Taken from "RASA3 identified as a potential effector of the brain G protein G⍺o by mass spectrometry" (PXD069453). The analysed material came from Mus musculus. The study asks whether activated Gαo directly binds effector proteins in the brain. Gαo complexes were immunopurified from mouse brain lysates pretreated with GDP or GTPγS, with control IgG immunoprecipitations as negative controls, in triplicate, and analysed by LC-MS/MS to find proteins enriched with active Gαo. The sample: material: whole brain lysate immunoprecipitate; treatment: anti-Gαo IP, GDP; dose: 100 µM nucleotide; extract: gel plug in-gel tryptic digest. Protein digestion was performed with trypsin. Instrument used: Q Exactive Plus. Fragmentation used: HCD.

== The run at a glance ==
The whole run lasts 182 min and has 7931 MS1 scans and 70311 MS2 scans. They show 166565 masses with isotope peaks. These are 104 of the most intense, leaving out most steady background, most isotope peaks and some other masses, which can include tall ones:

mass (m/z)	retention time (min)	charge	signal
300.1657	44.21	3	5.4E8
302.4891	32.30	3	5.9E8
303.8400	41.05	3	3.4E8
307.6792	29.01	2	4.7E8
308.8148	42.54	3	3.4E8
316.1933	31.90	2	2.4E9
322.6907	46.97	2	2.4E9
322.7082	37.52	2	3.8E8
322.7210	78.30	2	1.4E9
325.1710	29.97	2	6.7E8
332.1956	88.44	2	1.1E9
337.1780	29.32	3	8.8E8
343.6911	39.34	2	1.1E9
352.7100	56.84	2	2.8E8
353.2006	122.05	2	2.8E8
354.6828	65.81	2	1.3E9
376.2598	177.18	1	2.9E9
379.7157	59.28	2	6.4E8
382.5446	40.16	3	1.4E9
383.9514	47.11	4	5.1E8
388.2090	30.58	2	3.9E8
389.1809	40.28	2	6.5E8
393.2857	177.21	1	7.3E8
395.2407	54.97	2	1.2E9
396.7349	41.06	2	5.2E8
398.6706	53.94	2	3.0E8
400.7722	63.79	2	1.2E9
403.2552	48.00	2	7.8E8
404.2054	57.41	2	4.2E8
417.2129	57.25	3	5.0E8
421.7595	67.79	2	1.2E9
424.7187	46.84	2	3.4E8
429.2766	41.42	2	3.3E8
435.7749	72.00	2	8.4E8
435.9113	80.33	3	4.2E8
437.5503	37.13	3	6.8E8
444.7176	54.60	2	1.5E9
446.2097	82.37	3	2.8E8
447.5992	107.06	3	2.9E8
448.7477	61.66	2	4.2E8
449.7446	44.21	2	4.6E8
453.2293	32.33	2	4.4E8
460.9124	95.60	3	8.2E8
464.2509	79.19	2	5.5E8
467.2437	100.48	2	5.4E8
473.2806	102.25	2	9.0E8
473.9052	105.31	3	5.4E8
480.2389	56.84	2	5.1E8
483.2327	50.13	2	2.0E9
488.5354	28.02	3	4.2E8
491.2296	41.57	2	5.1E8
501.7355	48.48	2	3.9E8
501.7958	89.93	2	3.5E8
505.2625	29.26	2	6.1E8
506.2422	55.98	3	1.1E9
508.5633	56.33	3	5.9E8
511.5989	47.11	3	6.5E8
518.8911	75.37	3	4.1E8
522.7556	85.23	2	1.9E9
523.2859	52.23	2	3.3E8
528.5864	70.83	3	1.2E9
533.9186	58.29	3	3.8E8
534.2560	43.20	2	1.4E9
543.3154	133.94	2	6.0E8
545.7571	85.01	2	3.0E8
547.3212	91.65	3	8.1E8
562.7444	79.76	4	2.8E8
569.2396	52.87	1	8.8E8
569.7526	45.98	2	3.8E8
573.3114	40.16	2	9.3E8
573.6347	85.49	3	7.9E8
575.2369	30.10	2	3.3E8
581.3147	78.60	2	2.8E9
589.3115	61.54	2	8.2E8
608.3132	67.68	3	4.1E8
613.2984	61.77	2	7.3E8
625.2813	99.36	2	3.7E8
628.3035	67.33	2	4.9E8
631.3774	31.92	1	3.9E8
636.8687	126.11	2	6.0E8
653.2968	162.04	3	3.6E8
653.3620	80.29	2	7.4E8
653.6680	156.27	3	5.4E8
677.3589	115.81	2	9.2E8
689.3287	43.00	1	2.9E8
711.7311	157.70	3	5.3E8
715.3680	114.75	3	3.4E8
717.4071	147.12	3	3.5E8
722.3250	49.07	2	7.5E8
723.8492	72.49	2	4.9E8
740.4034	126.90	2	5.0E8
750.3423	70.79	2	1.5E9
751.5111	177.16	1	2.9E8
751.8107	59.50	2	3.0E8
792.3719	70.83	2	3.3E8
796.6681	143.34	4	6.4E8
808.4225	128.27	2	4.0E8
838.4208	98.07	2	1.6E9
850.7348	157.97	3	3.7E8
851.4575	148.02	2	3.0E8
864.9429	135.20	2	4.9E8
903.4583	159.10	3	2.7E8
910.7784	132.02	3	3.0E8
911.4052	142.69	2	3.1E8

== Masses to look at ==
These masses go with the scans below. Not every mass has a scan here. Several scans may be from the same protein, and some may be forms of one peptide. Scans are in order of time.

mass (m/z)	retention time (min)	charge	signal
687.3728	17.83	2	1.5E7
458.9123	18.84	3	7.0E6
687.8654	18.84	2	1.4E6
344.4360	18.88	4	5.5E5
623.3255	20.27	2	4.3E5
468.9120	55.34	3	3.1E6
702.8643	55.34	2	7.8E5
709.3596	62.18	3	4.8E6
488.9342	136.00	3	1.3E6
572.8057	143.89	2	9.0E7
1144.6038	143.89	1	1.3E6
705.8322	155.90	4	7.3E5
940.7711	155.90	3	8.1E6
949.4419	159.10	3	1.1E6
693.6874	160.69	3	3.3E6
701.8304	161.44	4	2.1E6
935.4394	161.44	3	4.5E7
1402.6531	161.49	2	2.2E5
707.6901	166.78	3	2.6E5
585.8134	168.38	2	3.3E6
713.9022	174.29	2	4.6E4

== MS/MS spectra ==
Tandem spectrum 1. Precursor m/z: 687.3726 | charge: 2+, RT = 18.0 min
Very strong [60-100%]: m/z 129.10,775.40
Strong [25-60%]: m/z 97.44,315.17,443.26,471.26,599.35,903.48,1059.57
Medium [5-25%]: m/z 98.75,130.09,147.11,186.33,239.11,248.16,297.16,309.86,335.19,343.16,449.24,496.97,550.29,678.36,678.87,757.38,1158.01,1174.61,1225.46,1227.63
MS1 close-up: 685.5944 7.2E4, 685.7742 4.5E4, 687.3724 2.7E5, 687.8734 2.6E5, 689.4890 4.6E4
Ranking:
1) KADGVKPQTNSTK (confidence 0.99)
Protein: Calcium/calmodulin-dependent protein kinase type II subunit beta (Camk2b, P28652)
Fragment assignments:
y7 775.40
y1-H2O 129.10
b3 315.17
b5 471.26
y8 903.48
b6 599.35
a5 443.26
y10 1059.57
precursor-H2O^2 678.36
y5 550.29
y1 147.11
b3-H2O 297.16
y2 248.16
y3 335.19
y7-H2O 757.38
y4 449.24
b12 1227.63
y1-NH3 130.09
y11 1174.61

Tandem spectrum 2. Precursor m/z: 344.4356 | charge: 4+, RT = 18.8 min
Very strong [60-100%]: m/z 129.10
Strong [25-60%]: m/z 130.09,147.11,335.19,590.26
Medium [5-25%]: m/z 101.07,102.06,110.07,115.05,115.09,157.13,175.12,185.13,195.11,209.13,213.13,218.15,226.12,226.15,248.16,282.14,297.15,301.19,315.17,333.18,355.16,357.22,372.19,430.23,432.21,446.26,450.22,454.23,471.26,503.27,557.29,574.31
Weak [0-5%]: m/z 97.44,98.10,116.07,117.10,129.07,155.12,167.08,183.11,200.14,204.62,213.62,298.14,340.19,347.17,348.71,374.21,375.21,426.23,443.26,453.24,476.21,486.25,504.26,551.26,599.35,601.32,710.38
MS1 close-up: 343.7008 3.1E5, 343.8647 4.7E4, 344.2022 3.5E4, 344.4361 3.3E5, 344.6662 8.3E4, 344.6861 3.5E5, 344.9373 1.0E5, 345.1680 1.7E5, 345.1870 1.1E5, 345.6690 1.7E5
Relative to scan 1, this peptide measures about 0.98 Da heavier. Shared peaks include that scan's b3, b5, b6, y1, y2 and y3. Shifted by that mass: scan 1's y4 to 450.22, y5 to 551.26.
Ranking:
1) KADGVKPQTN[Deamidated]STK (confidence 0.99)
Protein: Calcium/calmodulin-dependent protein kinase type II subunit beta (Camk2b, P28652)
Fragment assignments:
y1-H2O 129.10
y1 147.11
y3 335.19
y1-NH3 130.09
y4 450.22
y2 248.16
b4 372.19
b5 471.26
b4-NH3 355.16
immonium Q 101.07
b3 315.17
b3-H2O 297.15
y4-H2O 432.21
b5-NH3 454.23
a5 443.26
b6 599.35
b2-NH3 183.11
b7^2 348.71
b2 200.14
y2-NH3^2 116.07
b3-NH3 298.14
b7-NH3^2 340.19
y5 551.26
b5-H2O 453.24

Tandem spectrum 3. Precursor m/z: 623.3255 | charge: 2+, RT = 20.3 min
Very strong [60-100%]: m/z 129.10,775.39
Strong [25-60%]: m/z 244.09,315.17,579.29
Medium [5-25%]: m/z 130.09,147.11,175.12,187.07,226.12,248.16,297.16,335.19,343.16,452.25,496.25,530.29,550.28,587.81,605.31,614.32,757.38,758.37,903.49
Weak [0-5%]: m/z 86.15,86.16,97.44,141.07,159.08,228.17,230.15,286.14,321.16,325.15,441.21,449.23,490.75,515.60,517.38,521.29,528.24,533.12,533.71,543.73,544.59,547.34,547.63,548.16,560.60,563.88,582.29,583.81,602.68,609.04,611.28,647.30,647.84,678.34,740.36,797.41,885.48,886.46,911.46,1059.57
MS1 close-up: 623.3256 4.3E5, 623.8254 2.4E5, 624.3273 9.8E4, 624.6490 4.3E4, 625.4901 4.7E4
Against scan 1, the neutral mass is about 128.09 Da lighter. Recurring here: scan 1's y1, y2, y3, y4, y5, y7, y8 and y10. Shifted by that mass: that scan's b3 to 187.07 (b2 here), b5 to 343.16 (b4 here).
Ranking:
1) ADGVKPQTNSTK (confidence 0.99)
Protein: Calcium/calmodulin-dependent protein kinase type II subunit beta (Camk2b, P28652)
Fragment assignments:
y7 775.39
y1-H2O 129.10
y11-NH3^2 579.29
b3 244.09
a4 315.17
y8 903.49
y10^2 530.29
y8^2 452.25
y1 147.11
b4 343.16
y5 550.28
b2 187.07
y7-H2O 757.38
precursor-H2O^2 614.32
y2 248.16
y1-NH3 130.09
y7-NH3 758.37
y3 335.19
int PQ 226.12
y11^2 587.81
y4 449.23
int PQTN 441.21
y8-NH3 886.46
y8-H2O 885.48
y6 678.34
a2 159.08
y10 1059.57
b4-H2O 325.15
int VK 228.17
b9 911.46
int PQTNS 528.24
b10-H2O^2 490.75
b8 797.41
y10-H2O^2 521.29
y2-H2O 230.15

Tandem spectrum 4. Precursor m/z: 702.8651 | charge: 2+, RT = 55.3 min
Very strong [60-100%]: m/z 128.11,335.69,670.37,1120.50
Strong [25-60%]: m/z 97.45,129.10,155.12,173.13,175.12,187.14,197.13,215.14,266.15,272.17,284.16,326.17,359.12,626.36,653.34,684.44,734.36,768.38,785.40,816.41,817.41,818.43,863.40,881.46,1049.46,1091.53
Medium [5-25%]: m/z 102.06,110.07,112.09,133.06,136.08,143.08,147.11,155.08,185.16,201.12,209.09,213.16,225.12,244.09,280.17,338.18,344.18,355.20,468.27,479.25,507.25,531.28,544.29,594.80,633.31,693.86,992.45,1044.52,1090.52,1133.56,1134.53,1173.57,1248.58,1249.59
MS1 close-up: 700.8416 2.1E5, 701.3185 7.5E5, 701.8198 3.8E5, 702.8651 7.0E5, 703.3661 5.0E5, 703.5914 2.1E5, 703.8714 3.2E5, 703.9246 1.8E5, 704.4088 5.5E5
Ranking:
1) LTQ[Deamidated]YIDGQGRPR (confidence 0.99)
Protein: Calcium/calmodulin-dependent protein kinase type II subunit beta (Camk2b, P28652) (or a close relative)
Fragment assignments:
y6^2 335.69
y6 670.37
y6-NH3 653.34
y1 175.12
y2 272.17
b2-H2O 197.13
b3-H2O 326.17
y7-NH3 768.38
b2 215.14
y8-NH3 881.46
a2 187.14
y7 785.40
y9-NH3 1044.52
precursor-H2O^2 693.86
immonium Y 136.08
b4 507.25
b3 344.18
y9^2 531.28
a4 479.25
y10-NH3 1173.57
b10 1133.56
immonium R-NH3 112.09
y4-NH3 468.27

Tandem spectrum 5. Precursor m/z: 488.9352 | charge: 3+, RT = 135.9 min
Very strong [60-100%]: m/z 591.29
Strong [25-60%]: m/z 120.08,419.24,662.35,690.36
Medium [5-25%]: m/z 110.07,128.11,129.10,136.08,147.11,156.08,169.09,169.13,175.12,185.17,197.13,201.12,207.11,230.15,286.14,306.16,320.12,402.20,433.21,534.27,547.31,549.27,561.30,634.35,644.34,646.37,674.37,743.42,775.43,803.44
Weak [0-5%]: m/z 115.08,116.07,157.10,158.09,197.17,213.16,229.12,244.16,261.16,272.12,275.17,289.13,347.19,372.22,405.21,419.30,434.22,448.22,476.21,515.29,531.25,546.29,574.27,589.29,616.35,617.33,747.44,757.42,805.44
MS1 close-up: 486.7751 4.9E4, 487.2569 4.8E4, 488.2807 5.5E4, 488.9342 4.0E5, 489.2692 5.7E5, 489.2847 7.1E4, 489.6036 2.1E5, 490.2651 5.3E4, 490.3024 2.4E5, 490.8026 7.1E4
Ranking:
1) TKGDFILVGDLMR (confidence 0.99)
Protein: DNA damage-binding protein 1 (Ddb1, Q3U1J4)
Fragment assignments:
y5 591.29
y6 690.36
y3 419.24
b6 662.35
immonium F 120.08
y7 803.44
y1 175.12
b7 775.43
b5 549.27
y4 534.27
int VG-CO 129.10
int GDF 320.12
int LV-CO 185.17
int GDFI 433.21
b4 402.20
b6-H2O 644.34
int GDL 286.14
a6 634.35
y2 306.16
int DL-CO 201.12
b2 230.15
y2-NH3 289.13
y1-NH3 158.09
int DL 229.12
int VGD 272.12
int KGDF 448.22
b5-H2O 531.25
b7-H2O 757.42
int LV 213.16
y5-NH3 574.27
a7 747.44
int VG 157.10
int FI 261.16

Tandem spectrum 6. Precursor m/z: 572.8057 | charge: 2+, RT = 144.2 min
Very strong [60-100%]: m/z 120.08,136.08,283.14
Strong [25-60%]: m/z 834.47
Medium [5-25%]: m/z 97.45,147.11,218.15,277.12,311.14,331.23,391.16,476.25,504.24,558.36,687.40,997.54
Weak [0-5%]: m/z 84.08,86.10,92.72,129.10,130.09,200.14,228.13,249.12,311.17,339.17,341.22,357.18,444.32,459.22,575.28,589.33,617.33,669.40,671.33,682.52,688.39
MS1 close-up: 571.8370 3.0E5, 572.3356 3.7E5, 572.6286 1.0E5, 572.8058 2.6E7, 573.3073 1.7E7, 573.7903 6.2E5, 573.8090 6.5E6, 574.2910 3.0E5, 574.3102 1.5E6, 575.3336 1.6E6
Ranking:
1) FYFENLLAK (confidence 0.99)
Protein: Calcium/calmodulin-dependent protein kinase type II subunit beta (Camk2b, P28652)
Fragment assignments:
immonium F 120.08
immonium Y 136.08
a2 283.14
y7 834.47
int FEN 391.16
y6 687.40
b2 311.14
int FENL 504.24
y3 331.23
y8 997.54
y2 218.15
y5 558.36
int FE 277.12
y1 147.11
y1-H2O 129.10
immonium L/I 86.10
int ENL 357.18
y4 444.32
y2-H2O 200.14
int NLL 341.22
int NL 228.13
y1-NH3 130.09
immonium K-NH3 84.08
int FE-CO 249.12
y6-H2O 669.40
int ENL-H2O 339.17

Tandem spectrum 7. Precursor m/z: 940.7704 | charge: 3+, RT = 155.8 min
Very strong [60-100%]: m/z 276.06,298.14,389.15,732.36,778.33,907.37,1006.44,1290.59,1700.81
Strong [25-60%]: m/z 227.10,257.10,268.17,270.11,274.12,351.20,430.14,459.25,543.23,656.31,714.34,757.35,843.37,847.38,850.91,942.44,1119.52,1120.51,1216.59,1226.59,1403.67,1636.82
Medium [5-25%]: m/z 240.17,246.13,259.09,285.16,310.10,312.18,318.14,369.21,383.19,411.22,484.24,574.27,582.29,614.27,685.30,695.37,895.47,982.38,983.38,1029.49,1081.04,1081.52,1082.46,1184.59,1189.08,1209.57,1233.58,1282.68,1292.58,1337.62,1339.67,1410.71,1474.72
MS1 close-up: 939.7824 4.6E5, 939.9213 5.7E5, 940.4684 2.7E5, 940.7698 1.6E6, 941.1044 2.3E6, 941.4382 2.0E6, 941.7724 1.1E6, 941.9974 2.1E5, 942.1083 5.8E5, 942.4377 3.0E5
Ranking:
1) IC[Carbamidomethyl]DPGLTSFEPEALGNLVEGM[Oxidation]DFHR (confidence 0.99)
Protein: Calcium/calmodulin-dependent protein kinase type II subunit beta (Camk2b, P28652)
Fragment assignments:
y7 907.37
int C[Carbamidomethyl]D 276.06
y15 1700.81
b3 389.15
int PEA 298.14
y8 1006.44
y11 1290.59
y6 778.33
b2 274.12
y3 459.25
b6 656.31
y11-CH4SO 1226.59
y15-CH4SO 1636.82
b5 543.23
y7-CH4SO 843.37
int PGL 268.17
y15^2 850.91
y8-CH4SO 942.44
b10 1120.51
y12 1403.67
b7 757.35
y22^2 1216.59
int DPG 270.11
y9 1119.52
int EP 227.10
y12-CH4SO 1339.67
int PGLT 369.21
y4 574.27
y10 1233.58
a2 246.13
int LGN 285.16
y22-CH4SO^2 1184.59
y13 1474.72
int DPGL 383.19
int PEAL 411.22
y2 312.18
y13-CH4SO 1410.71
int PEALGN 582.29

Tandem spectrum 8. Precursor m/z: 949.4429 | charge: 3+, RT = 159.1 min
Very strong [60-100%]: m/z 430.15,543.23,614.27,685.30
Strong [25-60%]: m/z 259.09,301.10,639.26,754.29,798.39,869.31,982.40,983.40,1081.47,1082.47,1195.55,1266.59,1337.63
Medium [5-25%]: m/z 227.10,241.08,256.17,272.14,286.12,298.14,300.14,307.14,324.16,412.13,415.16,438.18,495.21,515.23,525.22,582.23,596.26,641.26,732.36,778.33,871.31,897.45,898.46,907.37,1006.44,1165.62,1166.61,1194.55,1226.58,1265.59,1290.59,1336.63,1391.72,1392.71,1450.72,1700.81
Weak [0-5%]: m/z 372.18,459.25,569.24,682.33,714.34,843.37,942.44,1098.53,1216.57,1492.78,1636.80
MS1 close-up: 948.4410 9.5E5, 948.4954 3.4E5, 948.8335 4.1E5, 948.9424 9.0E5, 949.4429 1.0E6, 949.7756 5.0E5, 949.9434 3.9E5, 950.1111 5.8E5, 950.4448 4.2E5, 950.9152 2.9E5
Ranking:
1) [Delta:H(2)C(2)]-IC[Carbamidomethyl]DPGLTSFEPEALGNLVEGM[Oxidation]DFHR (confidence 0.40)
2) another sequence or form (confidence 0.60)
Protein: Calcium/calmodulin-dependent protein kinase type II subunit beta (Camk2b, P28652), if the peptide is right
Fragment assignments:
b3 415.16
y8-NH3^2 495.21
y23-NH3^2 1265.59
a2 272.14
y11 1290.59
y7 907.37
y15 1700.81
b2 300.14
y8 1006.44
y6 778.33
y8-CH4SO 942.44
y7-CH4SO 843.37
b5 569.24
y15-CH4SO 1636.80
y22^2 1216.57
b6 682.33
y3 459.25

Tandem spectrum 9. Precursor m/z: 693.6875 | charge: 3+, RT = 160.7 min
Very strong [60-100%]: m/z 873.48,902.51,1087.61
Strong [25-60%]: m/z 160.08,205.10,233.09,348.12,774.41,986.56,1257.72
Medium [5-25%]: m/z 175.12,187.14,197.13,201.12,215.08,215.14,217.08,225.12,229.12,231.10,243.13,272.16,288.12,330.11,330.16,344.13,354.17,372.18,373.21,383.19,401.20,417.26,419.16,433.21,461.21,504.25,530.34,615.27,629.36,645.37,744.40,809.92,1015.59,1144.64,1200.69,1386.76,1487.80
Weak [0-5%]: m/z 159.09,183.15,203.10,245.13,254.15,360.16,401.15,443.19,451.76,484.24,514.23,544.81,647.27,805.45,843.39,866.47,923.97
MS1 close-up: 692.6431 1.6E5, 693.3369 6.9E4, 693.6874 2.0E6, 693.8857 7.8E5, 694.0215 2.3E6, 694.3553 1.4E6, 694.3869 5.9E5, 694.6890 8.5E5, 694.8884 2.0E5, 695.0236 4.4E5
Ranking:
1) MTDIMTEGITIVEDINKR (confidence 0.99)
Protein: Syntaxin-binding protein 1 (Stxbp1, O08599)
Fragment assignments:
y9 1087.61
y7 873.48
b3 348.12
y6 774.41
b2 233.09
a2 205.10
y8 986.56
y11 1257.72
int IT 215.14
b3-H2O 330.11
int DI-CO 201.12
y4 530.34
y5 645.37
a4 433.21
y1 175.12
int TEG 288.12
int IT-H2O 197.13
y12 1386.76
y13 1487.80
b2-H2O 215.08
b4 461.21
int DI 229.12
y13^2 744.40
y14^2 809.92
int TDI 330.16
y10 1200.69
y3 417.26
int TE 231.10
int MTEG 419.16
int TD 217.08
y11^2 629.36
int TEGI 401.20
int IT-CO 187.14
int GIT 272.16
b4-H2O 443.19
int GIT-H2O 254.15
int DIM 360.16
y15^2 866.47
int IM 245.13
int TE-CO 203.10

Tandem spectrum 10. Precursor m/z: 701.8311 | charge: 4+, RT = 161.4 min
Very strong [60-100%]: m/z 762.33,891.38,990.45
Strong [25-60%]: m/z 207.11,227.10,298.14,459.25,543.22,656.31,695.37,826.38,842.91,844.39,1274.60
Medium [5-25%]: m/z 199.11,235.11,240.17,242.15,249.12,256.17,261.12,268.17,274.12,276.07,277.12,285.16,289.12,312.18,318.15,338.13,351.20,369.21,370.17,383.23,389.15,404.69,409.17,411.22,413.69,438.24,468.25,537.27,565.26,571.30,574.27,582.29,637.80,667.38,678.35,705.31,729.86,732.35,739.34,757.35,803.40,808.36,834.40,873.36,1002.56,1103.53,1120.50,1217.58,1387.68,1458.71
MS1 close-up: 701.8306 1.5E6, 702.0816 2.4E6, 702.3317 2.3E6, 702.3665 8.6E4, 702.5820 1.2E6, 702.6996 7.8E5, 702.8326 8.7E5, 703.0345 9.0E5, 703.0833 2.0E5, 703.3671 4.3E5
Against scan 7, the neutral mass is about 15.99 Da lighter. Shared peaks include that scan's b3, b5, b6, b7, b10, y2, y3 and y4. Moved by the same mass: that scan's y6 to 762.33, y7 to 891.38, y8 to 990.45, y9 to 1103.53, y10 to 1217.58.
Ranking:
1) IC[Carbamidomethyl]DPGLTSFEPEALGNLVEGMDFHR (confidence 0.99)
Protein: Calcium/calmodulin-dependent protein kinase type II subunit beta (Camk2b, P28652)
Fragment assignments:
y7 891.38
y6 762.33
y8 990.45
int PEA 298.14
y11 1274.60
b6 656.31
b5 543.22
int EP 227.10
y15^2 842.91
y3 459.25
b8-H2O 826.38
int SF-CO 207.11
b8 844.39
int PEALGN 582.29
b7 757.35
y9 1103.53
b3 389.15
int PGL 268.17
int FE 277.12
y4 574.27
int SF 235.11
y12 1387.68
int EP-CO 199.11
y10 1217.58
y7-H2O 873.36
int LGN 285.16
y13 1458.71
int PEAL 411.22
int PGLT 369.21
b7-H2O 739.34
y2 312.18
b2 274.12
int C[Carbamidomethyl]D 276.07
y15-NH3^2 834.40
y5 705.31
int ALG 242.15
y11^2 637.80
int PEALG 468.25
b10 1120.50
y13^2 729.86
int FE-CO 249.12

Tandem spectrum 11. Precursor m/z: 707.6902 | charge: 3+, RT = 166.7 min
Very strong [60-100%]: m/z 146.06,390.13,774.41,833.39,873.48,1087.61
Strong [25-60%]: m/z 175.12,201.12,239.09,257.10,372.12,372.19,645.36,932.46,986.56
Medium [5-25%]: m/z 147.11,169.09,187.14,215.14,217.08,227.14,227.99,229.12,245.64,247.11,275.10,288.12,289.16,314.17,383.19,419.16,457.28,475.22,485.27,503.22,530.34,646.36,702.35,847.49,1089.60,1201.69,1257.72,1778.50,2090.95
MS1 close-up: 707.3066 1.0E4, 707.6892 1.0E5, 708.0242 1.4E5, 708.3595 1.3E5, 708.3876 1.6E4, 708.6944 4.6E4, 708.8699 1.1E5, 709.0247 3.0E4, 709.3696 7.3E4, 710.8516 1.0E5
Against scan 9, the neutral mass is about 42.01 Da heavier. The peaks in common include that scan's y1, y4, y5, y6, y7, y8, y9 and y11. Shifted by that mass: that scan's b3 to 390.13, b4 to 503.22.
Ranking:
1) [Acetyl]-MTDIMTEGITIVEDINKR (confidence 0.85)
2) another sequence or form (confidence 0.15)
Protein: Syntaxin-binding protein 1 (Stxbp1, O08599)
Fragment assignments:
y7 873.48
a1 146.06
b3 390.13
y9 1087.61
y6 774.41
y8 986.56
y5 645.36
b3-H2O 372.12
y1 175.12
b2-H2O 257.10
int DI-CO 201.12
y4 530.34
int DI 229.12
int TEG 288.12
y11 1257.72
b4 503.22
a2 247.11
y8-NH3^2 485.27
int IT 215.14
a4 475.22
int MTEG 419.16
int IT-CO 187.14
int TD 217.08

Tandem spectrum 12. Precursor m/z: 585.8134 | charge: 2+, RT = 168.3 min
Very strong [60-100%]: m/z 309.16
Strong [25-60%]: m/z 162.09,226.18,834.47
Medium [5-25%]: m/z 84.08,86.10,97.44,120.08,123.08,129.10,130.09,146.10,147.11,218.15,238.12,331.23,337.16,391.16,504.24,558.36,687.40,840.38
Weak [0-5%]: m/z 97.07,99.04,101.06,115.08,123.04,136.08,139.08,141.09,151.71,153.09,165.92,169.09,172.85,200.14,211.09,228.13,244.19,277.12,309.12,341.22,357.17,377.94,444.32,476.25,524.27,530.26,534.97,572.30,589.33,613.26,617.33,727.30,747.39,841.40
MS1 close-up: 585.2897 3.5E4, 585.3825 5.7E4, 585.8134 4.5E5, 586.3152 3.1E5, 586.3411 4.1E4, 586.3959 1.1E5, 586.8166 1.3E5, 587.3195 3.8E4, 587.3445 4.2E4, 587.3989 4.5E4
Relative to scan 6, this peptide measures about 26.02 Da heavier. The peaks in common include scan 6's y1, y2, y3, y4, y5, y6 and y7. Moved by the same mass: that scan's b2 to 337.16.
Ranking:
1) [Delta:H(2)C(2)]-FYFENLLAK (confidence 0.85)
2) another sequence or form (confidence 0.15)
Protein: Calcium/calmodulin-dependent protein kinase type II subunit beta (Camk2b, P28652)
Fragment assignments:
a2 309.16
y7 834.47
a1 146.10
b2 337.16
immonium L/I 86.10
int FEN 391.16
y2 218.15
immonium F 120.08
y1 147.11
int FENL 504.24
y6 687.40
y3 331.23
immonium K-NH3 84.08
y1-H2O 129.10
y5 558.36
y1-NH3 130.09
immonium Y 136.08
b5 727.30
int ENL 357.17
int FE 277.12
int NLL 341.22
y2-H2O 200.14
y4 444.32
int NL 228.13

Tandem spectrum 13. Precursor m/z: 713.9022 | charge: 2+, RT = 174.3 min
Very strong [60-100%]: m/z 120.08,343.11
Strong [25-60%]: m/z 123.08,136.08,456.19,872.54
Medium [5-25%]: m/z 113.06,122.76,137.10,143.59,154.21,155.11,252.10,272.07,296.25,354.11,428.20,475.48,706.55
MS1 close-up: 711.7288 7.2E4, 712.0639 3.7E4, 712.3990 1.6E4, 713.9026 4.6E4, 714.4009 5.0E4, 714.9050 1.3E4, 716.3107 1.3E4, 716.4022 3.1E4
Ranking:
1) [Gln->pyro-Glu]-QC[Carbamidomethyl]AIVEVVLATIK (confidence 0.90)
Protein: Protein unc-13 homolog C (Unc13c, Q8K0T7)
Fragment assignments:
b3 343.11
y8 872.54
b4 456.19
b2 272.07

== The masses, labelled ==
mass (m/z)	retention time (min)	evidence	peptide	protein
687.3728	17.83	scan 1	KADGVKPQTNSTK	Camk2b
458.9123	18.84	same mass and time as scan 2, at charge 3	KADGVKPQTN[Deamidated]STK	Camk2b
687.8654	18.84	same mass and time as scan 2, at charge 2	KADGVKPQTN[Deamidated]STK	Camk2b
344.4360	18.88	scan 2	KADGVKPQTN[Deamidated]STK	Camk2b
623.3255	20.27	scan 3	ADGVKPQTNSTK	Camk2b
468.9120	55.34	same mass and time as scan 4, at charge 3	LTQ[Deamidated]YIDGQGRPR	Camk2b (or a close relative)
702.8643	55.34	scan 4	LTQ[Deamidated]YIDGQGRPR	Camk2b (or a close relative)
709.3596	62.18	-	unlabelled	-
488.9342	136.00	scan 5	TKGDFILVGDLMR	Ddb1
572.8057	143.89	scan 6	FYFENLLAK	Camk2b
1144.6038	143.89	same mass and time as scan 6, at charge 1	FYFENLLAK	Camk2b
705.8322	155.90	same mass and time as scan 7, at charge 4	IC[Carbamidomethyl]DPGLTSFEPEALGNLVEGM[Oxidation]DFHR	Camk2b
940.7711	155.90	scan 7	IC[Carbamidomethyl]DPGLTSFEPEALGNLVEGM[Oxidation]DFHR	Camk2b
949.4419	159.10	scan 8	[Delta:H(2)C(2)]-IC[Carbamidomethyl]DPGLTSFEPEALGNLVEGM[Oxidation]DFHR (only a guess)	Camk2b, if the peptide is right
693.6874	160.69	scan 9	MTDIMTEGITIVEDINKR	Stxbp1
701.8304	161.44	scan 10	IC[Carbamidomethyl]DPGLTSFEPEALGNLVEGMDFHR	Camk2b
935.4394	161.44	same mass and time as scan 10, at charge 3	IC[Carbamidomethyl]DPGLTSFEPEALGNLVEGMDFHR	Camk2b
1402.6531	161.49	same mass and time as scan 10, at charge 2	IC[Carbamidomethyl]DPGLTSFEPEALGNLVEGMDFHR	Camk2b
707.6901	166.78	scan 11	[Acetyl]-MTDIMTEGITIVEDINKR	Stxbp1
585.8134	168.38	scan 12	[Delta:H(2)C(2)]-FYFENLLAK	Camk2b
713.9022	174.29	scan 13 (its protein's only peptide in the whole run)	[Gln->pyro-Glu]-QC[Carbamidomethyl]AIVEVVLATIK	Unc13c (rests on one peptide)

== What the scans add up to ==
- Scans 1, 2, 3, 4, 6, 7, 10 and 12: 5 peptides of Calcium/calmodulin-dependent protein kinase type II subunit beta (Camk2b, P28652). These scans cover residues 348-360, 436-469 and 498-509 of its 542 residues. 1 of the peptides could also come from a close relative. Scan 8 may belong here too.